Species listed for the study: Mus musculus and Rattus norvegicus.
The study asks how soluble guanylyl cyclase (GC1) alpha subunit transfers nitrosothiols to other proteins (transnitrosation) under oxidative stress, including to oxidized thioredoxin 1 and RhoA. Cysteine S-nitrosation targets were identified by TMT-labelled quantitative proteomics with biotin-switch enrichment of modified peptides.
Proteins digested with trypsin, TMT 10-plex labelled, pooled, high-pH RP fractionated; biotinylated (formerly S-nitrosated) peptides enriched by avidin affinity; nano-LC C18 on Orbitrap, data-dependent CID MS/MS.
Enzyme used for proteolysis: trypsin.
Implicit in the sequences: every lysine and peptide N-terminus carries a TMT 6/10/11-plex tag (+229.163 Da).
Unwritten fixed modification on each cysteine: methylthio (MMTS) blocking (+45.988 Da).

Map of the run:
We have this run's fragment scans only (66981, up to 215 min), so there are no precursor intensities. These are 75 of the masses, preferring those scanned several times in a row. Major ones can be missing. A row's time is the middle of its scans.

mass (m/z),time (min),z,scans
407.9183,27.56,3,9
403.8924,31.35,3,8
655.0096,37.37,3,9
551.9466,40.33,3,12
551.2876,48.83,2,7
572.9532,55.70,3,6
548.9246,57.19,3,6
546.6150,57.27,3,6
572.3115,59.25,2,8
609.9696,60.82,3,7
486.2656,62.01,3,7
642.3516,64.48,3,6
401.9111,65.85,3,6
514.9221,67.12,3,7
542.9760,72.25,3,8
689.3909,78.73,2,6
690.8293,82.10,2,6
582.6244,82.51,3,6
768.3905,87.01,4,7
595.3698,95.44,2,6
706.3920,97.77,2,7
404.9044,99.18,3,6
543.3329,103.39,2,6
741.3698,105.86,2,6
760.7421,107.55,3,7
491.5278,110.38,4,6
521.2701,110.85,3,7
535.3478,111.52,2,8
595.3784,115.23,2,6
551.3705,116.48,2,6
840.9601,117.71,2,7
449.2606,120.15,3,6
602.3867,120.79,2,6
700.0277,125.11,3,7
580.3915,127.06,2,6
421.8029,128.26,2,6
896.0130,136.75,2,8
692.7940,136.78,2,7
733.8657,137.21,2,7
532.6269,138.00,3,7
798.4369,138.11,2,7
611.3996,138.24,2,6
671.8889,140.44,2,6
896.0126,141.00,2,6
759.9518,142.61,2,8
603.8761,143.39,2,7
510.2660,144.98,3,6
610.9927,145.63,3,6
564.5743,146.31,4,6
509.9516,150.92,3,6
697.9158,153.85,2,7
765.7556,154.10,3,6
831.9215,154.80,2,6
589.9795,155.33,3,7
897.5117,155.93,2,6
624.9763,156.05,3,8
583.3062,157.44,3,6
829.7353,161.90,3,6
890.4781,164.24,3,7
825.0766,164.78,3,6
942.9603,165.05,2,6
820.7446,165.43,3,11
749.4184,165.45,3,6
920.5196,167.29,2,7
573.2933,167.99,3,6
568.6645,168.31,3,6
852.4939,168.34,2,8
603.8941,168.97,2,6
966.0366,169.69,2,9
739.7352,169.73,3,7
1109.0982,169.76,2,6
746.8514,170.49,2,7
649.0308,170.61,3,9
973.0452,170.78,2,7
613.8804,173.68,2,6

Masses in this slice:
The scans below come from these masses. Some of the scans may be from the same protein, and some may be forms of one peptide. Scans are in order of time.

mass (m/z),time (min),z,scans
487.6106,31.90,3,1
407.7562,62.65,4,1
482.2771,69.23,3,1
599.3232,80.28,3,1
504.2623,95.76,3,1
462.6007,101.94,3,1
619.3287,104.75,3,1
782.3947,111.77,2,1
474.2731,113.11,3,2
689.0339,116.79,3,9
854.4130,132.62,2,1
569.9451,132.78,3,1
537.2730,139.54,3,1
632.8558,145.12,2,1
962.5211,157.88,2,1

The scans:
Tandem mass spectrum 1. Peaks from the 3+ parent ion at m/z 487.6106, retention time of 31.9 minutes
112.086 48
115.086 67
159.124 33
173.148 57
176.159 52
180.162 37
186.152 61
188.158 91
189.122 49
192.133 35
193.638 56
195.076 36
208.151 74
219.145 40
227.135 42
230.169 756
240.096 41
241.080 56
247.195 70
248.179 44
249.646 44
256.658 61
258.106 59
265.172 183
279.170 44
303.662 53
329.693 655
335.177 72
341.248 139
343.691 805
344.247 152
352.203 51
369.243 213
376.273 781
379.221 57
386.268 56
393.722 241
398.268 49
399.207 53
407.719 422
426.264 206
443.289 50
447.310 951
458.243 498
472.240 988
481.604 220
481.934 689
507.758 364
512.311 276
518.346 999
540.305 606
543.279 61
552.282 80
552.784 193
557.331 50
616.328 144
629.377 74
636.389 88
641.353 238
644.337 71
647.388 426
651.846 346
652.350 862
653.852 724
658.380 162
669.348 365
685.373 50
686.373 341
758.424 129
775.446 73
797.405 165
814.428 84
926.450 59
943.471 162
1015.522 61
Fragment ions:
- y1, 376.273
- y2, 447.310
- y3, 518.346
- y4, 647.388
- y5, 775.446
- b1, 386.268
- b1^2, 193.638
- b2, 443.289
- b3, 557.331
- b3^2, 279.170
- b4, 686.373
- b4^2, 343.691
- b5, 814.428
- b5^2, 407.719
- b6, 943.471
- b6^2, 472.240
- b7^2, 507.758
- b8^2, 543.279
- y4-H2O, 629.377
- y5-NH3, 758.424
- y5-H2O^2, 379.221
- b2-NH3, 426.264
- b3-NH3, 540.305
- b4-NH3, 669.348
- b4-NH3^2, 335.177
- b5-NH3, 797.405
- b5-NH3^2, 399.207
- b6-NH3, 926.450
- a4, 658.380
- p-H2O^3, 481.604
- p-NH3^3, 481.934
- internal EQ-H2O, 240.096
- internal EQ, 258.106
- imm(R-NH3), 112.086
- intact tag, 230.169
Ranked matches:
1. RGNEQEAAK (very strong, 99%)
From: Thyroid hormone receptor-associated protein 3 (Thrap3, Q5M7V8, Rattus norvegicus)

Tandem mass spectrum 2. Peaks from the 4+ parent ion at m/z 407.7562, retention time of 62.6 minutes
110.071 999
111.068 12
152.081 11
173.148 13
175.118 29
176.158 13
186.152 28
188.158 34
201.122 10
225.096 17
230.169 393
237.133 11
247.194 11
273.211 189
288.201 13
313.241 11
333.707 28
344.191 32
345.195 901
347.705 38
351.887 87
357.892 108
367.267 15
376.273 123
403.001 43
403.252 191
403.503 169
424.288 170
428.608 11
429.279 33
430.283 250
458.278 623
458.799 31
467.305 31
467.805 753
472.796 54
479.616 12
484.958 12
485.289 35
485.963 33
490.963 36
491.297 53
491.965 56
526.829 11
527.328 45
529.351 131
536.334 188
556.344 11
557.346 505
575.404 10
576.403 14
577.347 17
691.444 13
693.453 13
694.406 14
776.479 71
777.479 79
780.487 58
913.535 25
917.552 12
Fragment ions:
- y1, 376.273
- y2^2, 367.267
- y3^2, 424.288
- y4^2, 467.805
- y5^2, 536.334
- y5^3, 357.892
- y7^3, 428.608
- b1, 345.195
- b2, 458.278
- b3, 557.346
- b4, 694.406
- b4^2, 347.705
- y4-H2O^2, 458.799
- y5-H2O^2, 527.328
- a2, 430.283
- a3, 529.351
- p-H2O^4, 403.252
- p-NH3^4, 403.503
- internal HS, 225.096
- internal VH, 237.133
- imm(H), 110.071
- intact tag, 230.169
Ranked matches:
1. DLVHSNKK (very strong, 99%)
From: Thyroid hormone receptor-associated protein 3 (Thrap3, Q5M7V8, Rattus norvegicus)

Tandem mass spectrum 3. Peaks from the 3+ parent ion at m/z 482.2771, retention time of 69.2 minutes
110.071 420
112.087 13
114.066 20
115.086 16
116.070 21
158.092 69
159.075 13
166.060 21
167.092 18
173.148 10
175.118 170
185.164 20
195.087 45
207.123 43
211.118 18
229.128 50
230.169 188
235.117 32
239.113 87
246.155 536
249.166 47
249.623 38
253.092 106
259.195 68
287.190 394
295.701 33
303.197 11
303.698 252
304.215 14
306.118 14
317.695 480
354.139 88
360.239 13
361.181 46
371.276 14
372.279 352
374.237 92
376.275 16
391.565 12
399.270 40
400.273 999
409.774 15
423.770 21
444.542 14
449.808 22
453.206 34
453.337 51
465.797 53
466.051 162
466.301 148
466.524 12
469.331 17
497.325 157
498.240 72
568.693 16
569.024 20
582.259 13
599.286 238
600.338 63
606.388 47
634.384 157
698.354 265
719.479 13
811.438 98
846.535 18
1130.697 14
Fragment ions:
- y1, 175.118
- y2, 246.155
- y3, 361.181
- y4, 498.240
- y4^2, 249.623
- y5, 599.286
- y6, 698.354
- y7, 811.438
- b1, 287.190
- b2, 400.273
- b3, 497.325
- b4, 634.384
- b4^2, 317.695
- b5^2, 374.237
- b6, 846.535
- b6^2, 423.770
- b9^2, 600.338
- y1-NH3, 158.092
- y2-NH3, 229.128
- y5-NH3, 582.259
- a1, 259.195
- a2, 372.279
- a3, 469.331
- a4, 606.388
- internal PH-CO, 207.123
- internal TH-CO, 211.118
- internal PH, 235.117
- internal TH, 239.113
- internal HD, 253.092
- internal THD, 354.139
- internal VTHD, 453.206
- imm(H), 110.071
- imm(R-NH3), 112.087
- intact tag, 230.169
Ranked matches:
1. GIPHLVTHDAR (very strong, 99%)
From: Small ribosomal subunit protein eS4 (Rps4x, P62703, Rattus norvegicus)

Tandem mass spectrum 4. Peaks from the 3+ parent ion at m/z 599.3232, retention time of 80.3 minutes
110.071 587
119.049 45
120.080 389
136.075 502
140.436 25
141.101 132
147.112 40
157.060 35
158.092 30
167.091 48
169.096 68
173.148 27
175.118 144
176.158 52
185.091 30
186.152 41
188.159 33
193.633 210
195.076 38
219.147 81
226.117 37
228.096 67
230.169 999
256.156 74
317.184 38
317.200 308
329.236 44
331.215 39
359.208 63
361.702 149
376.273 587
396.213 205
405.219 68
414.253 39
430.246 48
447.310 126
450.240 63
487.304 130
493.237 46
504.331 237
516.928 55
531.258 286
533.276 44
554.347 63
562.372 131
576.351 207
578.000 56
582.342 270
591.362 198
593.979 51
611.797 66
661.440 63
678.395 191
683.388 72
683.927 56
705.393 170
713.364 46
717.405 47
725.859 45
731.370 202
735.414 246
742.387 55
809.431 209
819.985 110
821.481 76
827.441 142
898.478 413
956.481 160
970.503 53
Fragment ions:
- y1, 376.273
- y2, 504.331
- y3, 591.362
- y4, 678.395
- y5, 735.414
- b1, 317.200
- b2, 414.253
- b4, 582.342
- b5, 683.388
- b7, 827.441
- b8, 898.478
- y2-NH3, 487.304
- y5-H2O, 717.405
- y5-H2O^2, 359.208
- y13-H2O^2, 731.370
- b7-H2O, 809.431
- a4, 554.347
- imm(Y), 136.075
- intact tag, 230.169
Ranked matches:
1. SPPATGSAYGSSQK (very strong, 99%)
From: Thyroid hormone receptor-associated protein 3 (Thrap3, Q5M7V8, Rattus norvegicus)

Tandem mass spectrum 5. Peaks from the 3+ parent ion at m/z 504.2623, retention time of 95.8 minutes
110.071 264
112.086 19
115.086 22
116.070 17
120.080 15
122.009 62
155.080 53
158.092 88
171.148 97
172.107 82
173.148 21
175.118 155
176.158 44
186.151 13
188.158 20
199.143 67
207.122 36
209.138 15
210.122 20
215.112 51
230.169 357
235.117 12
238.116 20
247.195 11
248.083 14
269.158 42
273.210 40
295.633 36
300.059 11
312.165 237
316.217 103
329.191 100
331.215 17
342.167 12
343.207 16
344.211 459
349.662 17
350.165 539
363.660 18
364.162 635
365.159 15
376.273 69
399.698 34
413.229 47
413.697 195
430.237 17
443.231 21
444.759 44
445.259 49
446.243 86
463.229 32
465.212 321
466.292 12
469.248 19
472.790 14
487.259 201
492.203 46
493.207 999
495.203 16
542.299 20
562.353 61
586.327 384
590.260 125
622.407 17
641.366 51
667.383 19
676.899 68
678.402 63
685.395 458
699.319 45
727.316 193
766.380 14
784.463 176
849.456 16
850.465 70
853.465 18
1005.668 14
Fragment ions:
- y1, 175.118
- y3, 329.191
- y4, 430.237
- y5, 487.259
- y6, 586.327
- y7, 685.395
- y8, 784.463
- b1, 344.211
- b2, 493.207
- b3, 590.260
- b4, 727.316
- b4^2, 364.162
- b5^2, 413.697
- b6^2, 463.229
- y1-NH3, 158.092
- y2-NH3, 215.112
- y3-NH3, 312.165
- y5-H2O, 469.248
- y7-H2O, 667.383
- a1, 316.217
- a2, 465.212
- a4, 699.319
- internal PG, 155.080
- internal VV-CO, 171.148
- internal VV, 199.143
- internal PH-CO, 207.122
- internal PH, 235.117
- imm(H), 110.071
- imm(R-NH3), 112.086
- intact tag, 230.169
Ranked matches:
1. NCPHVVVGTPGR (very strong, 99%)
From: ATP-dependent RNA helicase DDX39A (Ddx39a, Q5U216, Rattus norvegicus)

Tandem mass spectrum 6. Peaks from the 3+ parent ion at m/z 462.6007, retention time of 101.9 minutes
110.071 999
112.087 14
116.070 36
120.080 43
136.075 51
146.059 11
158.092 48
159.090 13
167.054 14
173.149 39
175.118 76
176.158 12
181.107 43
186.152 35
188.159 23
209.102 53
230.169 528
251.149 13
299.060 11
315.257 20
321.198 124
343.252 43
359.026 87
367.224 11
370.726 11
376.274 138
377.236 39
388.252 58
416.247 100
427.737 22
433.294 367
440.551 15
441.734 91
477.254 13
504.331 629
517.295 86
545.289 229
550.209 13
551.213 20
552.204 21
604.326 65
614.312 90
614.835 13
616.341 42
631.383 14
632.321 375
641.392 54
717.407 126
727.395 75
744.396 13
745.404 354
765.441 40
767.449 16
Fragment ions:
- y1, 376.274
- y2, 433.294
- y3, 504.331
- y4, 641.392
- y4^2, 321.198
- b1, 416.247
- b2, 545.289
- b3, 632.321
- b4, 745.404
- b5^2, 441.734
- b6^2, 477.254
- b3-H2O, 614.312
- b4-H2O, 727.395
- a1, 388.252
- a2, 517.295
- a3, 604.326
- a4, 717.407
- internal HA-CO, 181.107
- internal HA, 209.102
- internal LH, 251.149
- imm(H), 110.071
- imm(W), 159.090
- intact tag, 230.169
Ranked matches:
1. WESLHAGK (very strong, 99%)
From: Thyroid hormone receptor-associated protein 3 (Thrap3, Q5M7V8, Rattus norvegicus)

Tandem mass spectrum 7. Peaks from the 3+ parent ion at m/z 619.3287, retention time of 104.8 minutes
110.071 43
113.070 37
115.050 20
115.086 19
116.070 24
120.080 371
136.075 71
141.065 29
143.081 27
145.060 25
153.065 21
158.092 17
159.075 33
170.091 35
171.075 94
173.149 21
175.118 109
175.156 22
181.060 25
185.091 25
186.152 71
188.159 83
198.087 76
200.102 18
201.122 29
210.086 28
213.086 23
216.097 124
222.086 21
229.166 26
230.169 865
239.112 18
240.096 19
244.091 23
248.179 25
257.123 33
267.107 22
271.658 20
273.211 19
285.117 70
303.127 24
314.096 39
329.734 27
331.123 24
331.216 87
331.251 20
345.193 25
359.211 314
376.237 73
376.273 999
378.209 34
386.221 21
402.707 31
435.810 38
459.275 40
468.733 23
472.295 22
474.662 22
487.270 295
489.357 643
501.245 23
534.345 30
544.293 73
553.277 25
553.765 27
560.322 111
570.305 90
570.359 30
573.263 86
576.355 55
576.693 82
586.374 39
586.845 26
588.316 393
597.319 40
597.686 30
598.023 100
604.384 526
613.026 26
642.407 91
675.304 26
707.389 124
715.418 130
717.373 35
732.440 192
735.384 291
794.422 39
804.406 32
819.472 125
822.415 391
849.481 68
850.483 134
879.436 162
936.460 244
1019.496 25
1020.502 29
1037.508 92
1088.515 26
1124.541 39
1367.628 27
Fragment ions:
- y1, 376.273
- y2, 489.357
- y3, 604.384
- y4, 732.440
- y5, 819.472
- b1, 359.211
- b2, 487.270
- b3, 588.316
- b4, 735.384
- b5, 822.415
- b6, 879.436
- b7, 936.460
- b8, 1037.508
- b9, 1124.541
- b11, 1367.628
- y3-H2O, 586.374
- y4-NH3, 715.418
- b3-H2O, 570.305
- b4-H2O, 717.373
- b5-H2O, 804.406
- b8-H2O, 1019.496
- a1, 331.216
- a2, 459.275
- a3, 560.322
- a4, 707.389
- a5, 794.422
- internal GG, 115.050
- internal GT-H2O, 141.065
- internal SG, 145.060
- internal GT, 159.075
- internal SQ-H2O, 198.087
- internal SQ, 216.097
- internal QD, 244.091
- internal SGGT, 303.127
- internal SQD, 331.123
- imm(F), 120.080
- intact tag, 230.169
- b8-H2O iso1, 1020.502
Ranked matches:
1. EQTFSGGTSQDIK (very strong, 99%)
From: Thyroid hormone receptor-associated protein 3 (Thrap3, Q5M7V8, Rattus norvegicus)

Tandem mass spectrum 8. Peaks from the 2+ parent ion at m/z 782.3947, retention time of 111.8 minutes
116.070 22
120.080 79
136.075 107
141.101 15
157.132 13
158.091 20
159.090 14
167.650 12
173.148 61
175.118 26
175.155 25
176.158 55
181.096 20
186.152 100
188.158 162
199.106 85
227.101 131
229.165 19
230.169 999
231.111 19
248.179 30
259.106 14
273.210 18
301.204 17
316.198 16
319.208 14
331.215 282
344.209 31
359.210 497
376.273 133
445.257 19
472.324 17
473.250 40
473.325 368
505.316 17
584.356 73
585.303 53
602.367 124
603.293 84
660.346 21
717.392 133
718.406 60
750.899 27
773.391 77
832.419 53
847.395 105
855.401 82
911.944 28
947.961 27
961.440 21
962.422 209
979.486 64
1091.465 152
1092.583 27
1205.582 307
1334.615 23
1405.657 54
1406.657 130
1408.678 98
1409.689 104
Fragment ions:
- y1, 376.273
- y2, 473.325
- y3, 602.367
- y4, 717.392
- y5, 832.419
- y6, 979.486
- y8, 1205.582
- y8^2, 603.293
- b1, 359.210
- b3, 585.303
- b5, 847.395
- b6, 962.422
- b7, 1091.465
- y3-H2O, 584.356
- a1, 331.215
- p-H2O^2, 773.391
- internal PE-CO, 199.106
- internal PE, 227.101
- imm(F), 120.080
- intact tag, 230.169
Ranked matches:
1. EPEFDDEPK (very strong, 99%)
From: Thyroid hormone receptor-associated protein 3 (Thrap3, Q5M7V8, Rattus norvegicus)

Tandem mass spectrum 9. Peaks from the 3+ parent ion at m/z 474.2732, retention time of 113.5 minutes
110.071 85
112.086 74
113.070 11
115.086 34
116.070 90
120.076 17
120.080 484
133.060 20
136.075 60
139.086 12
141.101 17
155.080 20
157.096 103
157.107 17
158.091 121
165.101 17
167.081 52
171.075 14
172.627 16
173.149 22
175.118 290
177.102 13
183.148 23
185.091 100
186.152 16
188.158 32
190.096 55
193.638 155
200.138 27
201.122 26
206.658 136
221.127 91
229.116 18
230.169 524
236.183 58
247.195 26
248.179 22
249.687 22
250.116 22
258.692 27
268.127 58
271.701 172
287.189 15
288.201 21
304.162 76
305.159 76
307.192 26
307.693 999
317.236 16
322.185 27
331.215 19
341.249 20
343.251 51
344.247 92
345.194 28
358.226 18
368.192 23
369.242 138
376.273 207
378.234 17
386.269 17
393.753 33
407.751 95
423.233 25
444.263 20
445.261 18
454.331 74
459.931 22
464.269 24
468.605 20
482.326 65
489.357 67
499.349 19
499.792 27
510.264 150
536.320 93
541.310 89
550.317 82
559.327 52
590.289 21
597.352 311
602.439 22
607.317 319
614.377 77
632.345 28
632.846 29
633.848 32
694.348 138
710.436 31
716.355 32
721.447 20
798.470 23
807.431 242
Fragment ions:
- y1, 175.118
- y2, 322.185
- y3, 423.233
- y4, 510.264
- y5, 607.317
- y5^2, 304.162
- y6, 694.348
- y7, 807.431
- b1, 386.269
- b1^2, 193.638
- b2, 499.349
- b3, 614.377
- b3^2, 307.693
- b5^2, 407.751
- b7^2, 499.792
- b8^2, 550.317
- y1-H2O, 157.107
- y1-NH3, 158.091
- y2-NH3, 305.159
- y5-NH3, 590.289
- b2-NH3, 482.326
- b3-NH3, 597.352
- b4-NH3, 710.436
- b8-H2O^2, 541.310
- internal SP-CO, 157.096
- internal SP-H2O, 167.081
- internal SP, 185.091
- internal IS, 201.122
- internal ID, 229.116
- imm(R-NH3), 112.086
- imm(F), 120.080
- intact tag, 230.169
Ranked matches:
1. RIDISPSTFR (very strong, 99%)
From: Thyroid hormone receptor-associated protein 3 (Thrap3, Q5M7V8, Rattus norvegicus)

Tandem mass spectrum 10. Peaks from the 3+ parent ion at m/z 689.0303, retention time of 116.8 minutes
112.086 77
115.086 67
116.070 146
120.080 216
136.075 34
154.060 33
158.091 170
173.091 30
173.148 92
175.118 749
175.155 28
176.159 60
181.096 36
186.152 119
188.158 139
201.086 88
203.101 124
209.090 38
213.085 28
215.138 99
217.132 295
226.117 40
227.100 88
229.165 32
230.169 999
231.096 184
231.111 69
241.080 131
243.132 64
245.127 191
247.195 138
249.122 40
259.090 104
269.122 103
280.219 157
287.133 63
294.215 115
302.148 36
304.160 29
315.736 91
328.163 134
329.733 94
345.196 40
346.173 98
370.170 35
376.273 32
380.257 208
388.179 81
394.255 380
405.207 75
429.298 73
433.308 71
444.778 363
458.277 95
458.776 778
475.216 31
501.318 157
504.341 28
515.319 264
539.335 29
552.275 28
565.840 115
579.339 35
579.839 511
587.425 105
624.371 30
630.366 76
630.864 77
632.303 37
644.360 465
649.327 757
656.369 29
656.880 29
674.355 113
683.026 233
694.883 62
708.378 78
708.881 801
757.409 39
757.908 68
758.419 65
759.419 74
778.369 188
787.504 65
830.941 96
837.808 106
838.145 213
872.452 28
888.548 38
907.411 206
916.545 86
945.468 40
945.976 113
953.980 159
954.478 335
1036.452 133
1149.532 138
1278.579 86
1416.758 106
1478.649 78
Fragment ions:
- y1, 175.118
- y2, 304.160
- y3, 405.207
- y4, 552.275
- y5, 649.327
- y6, 778.369
- y7, 907.411
- y8, 1036.452
- y9, 1149.532
- y10, 1278.579
- y12, 1478.649
- b1, 587.425
- b1^2, 294.215
- b2^2, 329.733
- b3, 787.504
- b3^2, 394.255
- b4, 916.545
- b4^2, 458.776
- b5^2, 515.319
- b6^2, 579.839
- b7^2, 644.360
- b8, 1416.758
- b8^2, 708.881
- b9^2, 757.409
- b10^2, 830.941
- b12^2, 945.976
- y1-NH3, 158.091
- y2-NH3, 287.133
- y3-NH3, 388.179
- y5-NH3, 632.303
- b11-H2O^2, 872.452
- a4, 888.548
- p-H2O^3, 683.026
- internal AE-CO, 173.091
- internal AE, 201.086
- internal TE-CO, 203.101
- internal EP-H2O, 209.090
- internal TE-H2O, 213.085
- internal EL-CO, 215.138
- internal PF-CO, 217.132
- internal EP, 227.100
- internal TE, 231.096
- internal FT-H2O, 231.111
- internal EE-H2O, 241.080
- internal EL, 243.132
- internal PF, 245.127
- internal FT, 249.122
- internal EE, 259.090
- internal PFT-H2O, 328.163
- internal PFT, 346.173
- internal EPFT, 475.216
- imm(R-NH3), 112.086
- imm(F), 120.080
- intact tag, 230.169
- b9^2 iso1, 757.908
Ranked matches:
1. KAEELEEEPFTER (very strong, 99%)
From: Thyroid hormone receptor-associated protein 3 (Thrap3, Q5M7V8, Rattus norvegicus)

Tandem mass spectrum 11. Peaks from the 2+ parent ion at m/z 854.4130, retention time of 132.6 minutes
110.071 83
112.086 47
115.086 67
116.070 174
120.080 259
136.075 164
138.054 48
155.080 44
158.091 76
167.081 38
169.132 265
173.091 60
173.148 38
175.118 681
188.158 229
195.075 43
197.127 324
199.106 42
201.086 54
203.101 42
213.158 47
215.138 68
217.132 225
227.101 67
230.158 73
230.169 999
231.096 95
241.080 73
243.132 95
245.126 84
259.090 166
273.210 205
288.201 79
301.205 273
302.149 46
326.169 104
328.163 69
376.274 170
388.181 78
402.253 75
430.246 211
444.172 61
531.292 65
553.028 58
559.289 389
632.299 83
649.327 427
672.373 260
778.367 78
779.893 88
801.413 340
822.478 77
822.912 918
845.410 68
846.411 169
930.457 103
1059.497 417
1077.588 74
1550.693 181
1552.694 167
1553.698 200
Relative to scan 10, the neutral mass is about 357.26 Da lighter. Shared peaks include scan 10's y1, y5 and y6. Moved by the same mass: that scan's b3 to 430.246 (b2 here), b4 to 559.289 (b3 here), b8 to 1059.497 (b7 here).
Fragment ions:
- y1, 175.118
- y5, 649.327
- y6, 778.367
- b1, 301.205
- b2, 430.246
- b3, 559.289
- b4, 672.373
- b5, 801.413
- b6, 930.457
- b7, 1059.497
- y1-NH3, 158.091
- y3-NH3, 388.181
- y5-NH3, 632.299
- a1, 273.210
- a2, 402.253
- a3, 531.292
- p-H2O^2, 845.410
- imm(R-NH3), 112.086
- imm(F), 120.080
- intact tag, 230.169
Ranked matches:
1. AEELEEEPFTER (very strong, 99%)
From: Thyroid hormone receptor-associated protein 3 (Thrap3, Q5M7V8, Rattus norvegicus)

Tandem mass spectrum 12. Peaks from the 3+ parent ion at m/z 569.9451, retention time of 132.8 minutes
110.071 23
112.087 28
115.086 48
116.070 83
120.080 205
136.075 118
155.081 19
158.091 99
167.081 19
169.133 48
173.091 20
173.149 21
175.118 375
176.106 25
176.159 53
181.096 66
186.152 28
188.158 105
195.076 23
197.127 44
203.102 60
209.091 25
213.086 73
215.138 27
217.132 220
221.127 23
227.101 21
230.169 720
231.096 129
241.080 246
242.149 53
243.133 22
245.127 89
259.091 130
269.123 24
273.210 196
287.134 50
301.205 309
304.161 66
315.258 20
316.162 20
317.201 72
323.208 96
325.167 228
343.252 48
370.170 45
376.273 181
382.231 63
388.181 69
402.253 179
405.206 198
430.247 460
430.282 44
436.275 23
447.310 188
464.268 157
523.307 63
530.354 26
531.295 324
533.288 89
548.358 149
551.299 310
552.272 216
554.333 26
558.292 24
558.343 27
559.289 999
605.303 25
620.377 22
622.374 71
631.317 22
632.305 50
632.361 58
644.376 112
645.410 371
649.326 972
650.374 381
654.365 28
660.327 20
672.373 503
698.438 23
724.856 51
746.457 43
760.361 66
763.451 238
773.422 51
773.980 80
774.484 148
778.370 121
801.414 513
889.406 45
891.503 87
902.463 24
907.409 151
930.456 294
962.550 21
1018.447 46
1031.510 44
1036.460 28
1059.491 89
Same neutral mass as scan 11, in a different charge state and at about the same time. Recurring here: scan 11's b3, b4, b5, b6, b7, y1, y5 and y6.
Fragment ions:
- y1, 175.118
- y2, 304.161
- y3, 405.206
- y4, 552.272
- y5, 649.326
- y5^2, 325.167
- y6, 778.370
- y7, 907.409
- y8, 1036.460
- b1, 301.205
- b2, 430.247
- b3, 559.289
- b4, 672.373
- b5, 801.414
- b6, 930.456
- b7, 1059.491
- y1-NH3, 158.091
- y2-NH3, 287.134
- y3-NH3, 388.181
- y5-H2O, 631.317
- y5-NH3, 632.305
- y5-H2O^2, 316.162
- y6-H2O, 760.361
- y7-H2O, 889.406
- y8-H2O, 1018.447
- b4-H2O, 654.365
- a1, 273.210
- a2, 402.253
- a3, 531.295
- a4, 644.376
- a5, 773.422
- a6, 902.463
- a7, 1031.510
- internal TE-CO, 203.102
- internal EP-H2O, 209.091
- internal TE-H2O, 213.086
- internal EL-CO, 215.138
- internal PF-CO, 217.132
- internal EP, 227.101
- internal TE, 231.096
- internal EE-H2O, 241.080
- internal EL, 243.133
- internal PF, 245.127
- internal EE, 259.091
- imm(R-NH3), 112.087
- imm(F), 120.080
- intact tag, 230.169
Ranked matches:
1. AEELEEEPFTER (very strong, 99%)
From: Thyroid hormone receptor-associated protein 3 (Thrap3, Q5M7V8, Rattus norvegicus)

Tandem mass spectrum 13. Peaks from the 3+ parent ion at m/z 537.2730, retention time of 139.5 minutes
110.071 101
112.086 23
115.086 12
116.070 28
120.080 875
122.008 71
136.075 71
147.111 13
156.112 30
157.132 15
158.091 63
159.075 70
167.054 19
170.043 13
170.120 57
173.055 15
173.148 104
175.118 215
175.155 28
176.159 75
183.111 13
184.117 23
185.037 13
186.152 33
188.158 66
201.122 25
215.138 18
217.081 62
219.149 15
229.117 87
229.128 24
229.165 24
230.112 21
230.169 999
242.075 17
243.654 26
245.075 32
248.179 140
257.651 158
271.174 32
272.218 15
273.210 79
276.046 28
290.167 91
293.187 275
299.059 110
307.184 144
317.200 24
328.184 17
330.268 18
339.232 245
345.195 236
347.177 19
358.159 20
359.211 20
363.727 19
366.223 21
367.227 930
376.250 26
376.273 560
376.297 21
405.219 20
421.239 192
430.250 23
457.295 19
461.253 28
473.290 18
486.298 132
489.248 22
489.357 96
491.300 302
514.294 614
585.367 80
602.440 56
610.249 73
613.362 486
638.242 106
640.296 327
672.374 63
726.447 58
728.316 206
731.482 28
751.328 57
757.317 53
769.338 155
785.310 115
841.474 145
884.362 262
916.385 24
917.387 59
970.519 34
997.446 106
Fragment ions:
- y1, 376.273
- y2, 491.300
- y3, 640.296
- y4, 769.338
- y5, 884.362
- y6, 997.446
- b1, 367.227
- b1^2, 184.117
- b2, 514.294
- b2^2, 257.651
- b3, 613.362
- b3^2, 307.184
- b4, 726.447
- b4^2, 363.727
- b5, 841.474
- b5^2, 421.239
- b6, 970.519
- y2-H2O, 473.290
- y4-H2O, 751.328
- a1, 339.232
- a2, 486.298
- a3, 585.367
- internal LD-CO, 201.122
- internal DE-CO, 217.081
- internal LD, 229.117
- internal DE, 245.075
- internal VLD, 328.184
- internal LDE, 358.159
- imm(H), 110.071
- imm(F), 120.080
- intact tag, 230.169
Ranked matches:
1. HFVLDECDK (very strong, 99%)
From: ATP-dependent RNA helicase DDX39A (Ddx39a, Q5U216, Rattus norvegicus)

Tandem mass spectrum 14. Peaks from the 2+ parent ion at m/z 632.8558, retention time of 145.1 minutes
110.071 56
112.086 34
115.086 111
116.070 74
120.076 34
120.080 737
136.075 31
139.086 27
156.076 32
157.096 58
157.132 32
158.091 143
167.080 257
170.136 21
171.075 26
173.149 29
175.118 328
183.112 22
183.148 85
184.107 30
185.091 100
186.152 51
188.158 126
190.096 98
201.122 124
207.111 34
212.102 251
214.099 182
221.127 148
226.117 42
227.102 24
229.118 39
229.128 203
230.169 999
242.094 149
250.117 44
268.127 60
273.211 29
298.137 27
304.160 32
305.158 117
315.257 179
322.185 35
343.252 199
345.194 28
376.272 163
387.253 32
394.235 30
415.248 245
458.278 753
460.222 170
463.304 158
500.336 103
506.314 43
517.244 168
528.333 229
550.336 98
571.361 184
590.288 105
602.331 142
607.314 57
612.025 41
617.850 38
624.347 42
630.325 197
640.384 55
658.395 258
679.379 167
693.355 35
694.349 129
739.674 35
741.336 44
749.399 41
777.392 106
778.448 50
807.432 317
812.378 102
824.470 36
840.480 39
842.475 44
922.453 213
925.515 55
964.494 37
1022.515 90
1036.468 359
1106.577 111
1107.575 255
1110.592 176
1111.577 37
Compared with scan 9, the neutral mass is about 156.10 Da lighter. The peaks in common include that scan's y1, y2, y5, y5^2, y6 and y7. Moved by the same mass: that scan's b2 to 343.252 (b1 here), b3 to 458.278 (b2 here).
Fragment ions:
- y1, 175.118
- y2, 322.185
- y5, 607.314
- y5^2, 304.160
- y6, 694.349
- y7, 807.432
- y8, 922.453
- b1, 343.252
- b2, 458.278
- b3, 571.361
- b4, 658.395
- b6, 842.475
- y1-NH3, 158.091
- y2-NH3, 305.158
- y5-NH3, 590.288
- b4-H2O, 640.384
- b6-H2O, 824.470
- b7-H2O, 925.515
- a1, 315.257
- p-NH3^2, 624.347
- imm(R-NH3), 112.086
- imm(F), 120.080
- intact tag, 230.169
Ranked matches:
1. IDISPSTFR (very strong, 99%)
From: Thyroid hormone receptor-associated protein 3 (Thrap3, Q5M7V8, Rattus norvegicus)

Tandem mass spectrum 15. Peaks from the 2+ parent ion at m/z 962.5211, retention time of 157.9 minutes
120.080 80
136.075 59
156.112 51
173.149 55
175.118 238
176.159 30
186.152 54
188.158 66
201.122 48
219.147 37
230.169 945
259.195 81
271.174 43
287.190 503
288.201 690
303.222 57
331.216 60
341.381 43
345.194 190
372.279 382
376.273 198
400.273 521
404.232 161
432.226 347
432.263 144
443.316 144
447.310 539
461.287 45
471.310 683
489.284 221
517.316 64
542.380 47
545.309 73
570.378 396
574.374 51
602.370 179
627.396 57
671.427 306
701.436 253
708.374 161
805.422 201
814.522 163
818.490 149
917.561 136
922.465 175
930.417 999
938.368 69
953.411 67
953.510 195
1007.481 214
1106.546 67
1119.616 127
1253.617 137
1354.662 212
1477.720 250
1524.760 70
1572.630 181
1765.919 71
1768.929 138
Fragment ions:
- y1, 376.273
- y2, 447.310
- y5, 805.422
- y7, 1007.481
- y8, 1106.546
- y9, 1253.617
- y10, 1354.662
- y12, 1524.760
- b1, 287.190
- b2, 400.273
- b3, 471.310
- b4, 570.378
- b5, 671.427
- b6, 818.490
- b7, 917.561
- b9, 1119.616
- b12, 1477.720
- y3-NH3, 545.309
- a1, 259.195
- a2, 372.279
- a3, 443.316
- a4, 542.380
- p-H2O^2, 953.510
- internal VT, 201.122
- imm(F), 120.080
- intact tag, 230.169
Ranked matches:
1. GLAVTFVSDENDAK (very strong, 99%)
From: ATP-dependent RNA helicase DDX39A (Ddx39a, Q5U216, Rattus norvegicus)

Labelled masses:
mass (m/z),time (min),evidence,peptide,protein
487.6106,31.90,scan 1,RGNEQEAAK,Thrap3
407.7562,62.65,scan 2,DLVHSNKK,Thrap3
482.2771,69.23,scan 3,GIPHLVTHDAR,Rps4x
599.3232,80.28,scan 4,SPPATGSAYGSSQK,Thrap3
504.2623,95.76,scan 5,NCPHVVVGTPGR,Ddx39a
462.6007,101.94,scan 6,WESLHAGK,Thrap3
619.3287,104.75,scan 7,EQTFSGGTSQDIK,Thrap3
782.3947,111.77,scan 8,EPEFDDEPK,Thrap3
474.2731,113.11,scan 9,RIDISPSTFR,Thrap3
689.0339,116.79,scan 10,KAEELEEEPFTER,Thrap3
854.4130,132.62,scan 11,AEELEEEPFTER,Thrap3
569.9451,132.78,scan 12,AEELEEEPFTER,Thrap3
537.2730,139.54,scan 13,HFVLDECDK,Ddx39a
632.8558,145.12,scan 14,IDISPSTFR,Thrap3
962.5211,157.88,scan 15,GLAVTFVSDENDAK,Ddx39a

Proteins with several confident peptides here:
- Scans 1, 2, 4, 6, 7, 8, 9, 10, 11, 12 and 14: 10 peptides of Thyroid hormone receptor-associated protein 3 (Thrap3, Q5M7V8, Rattus norvegicus). These scans cover residues 203-215, 320-333, 440-448, 469-476, 481-493, 593-600, 657-665 and 675-684 of its 951 residues.
- Scans 5, 13 and 15: 3 peptides of ATP-dependent RNA helicase DDX39A (Ddx39a, Q5U216, Rattus norvegicus). These scans cover residues 163-174, 191-199 and 384-397 of its 427 residues.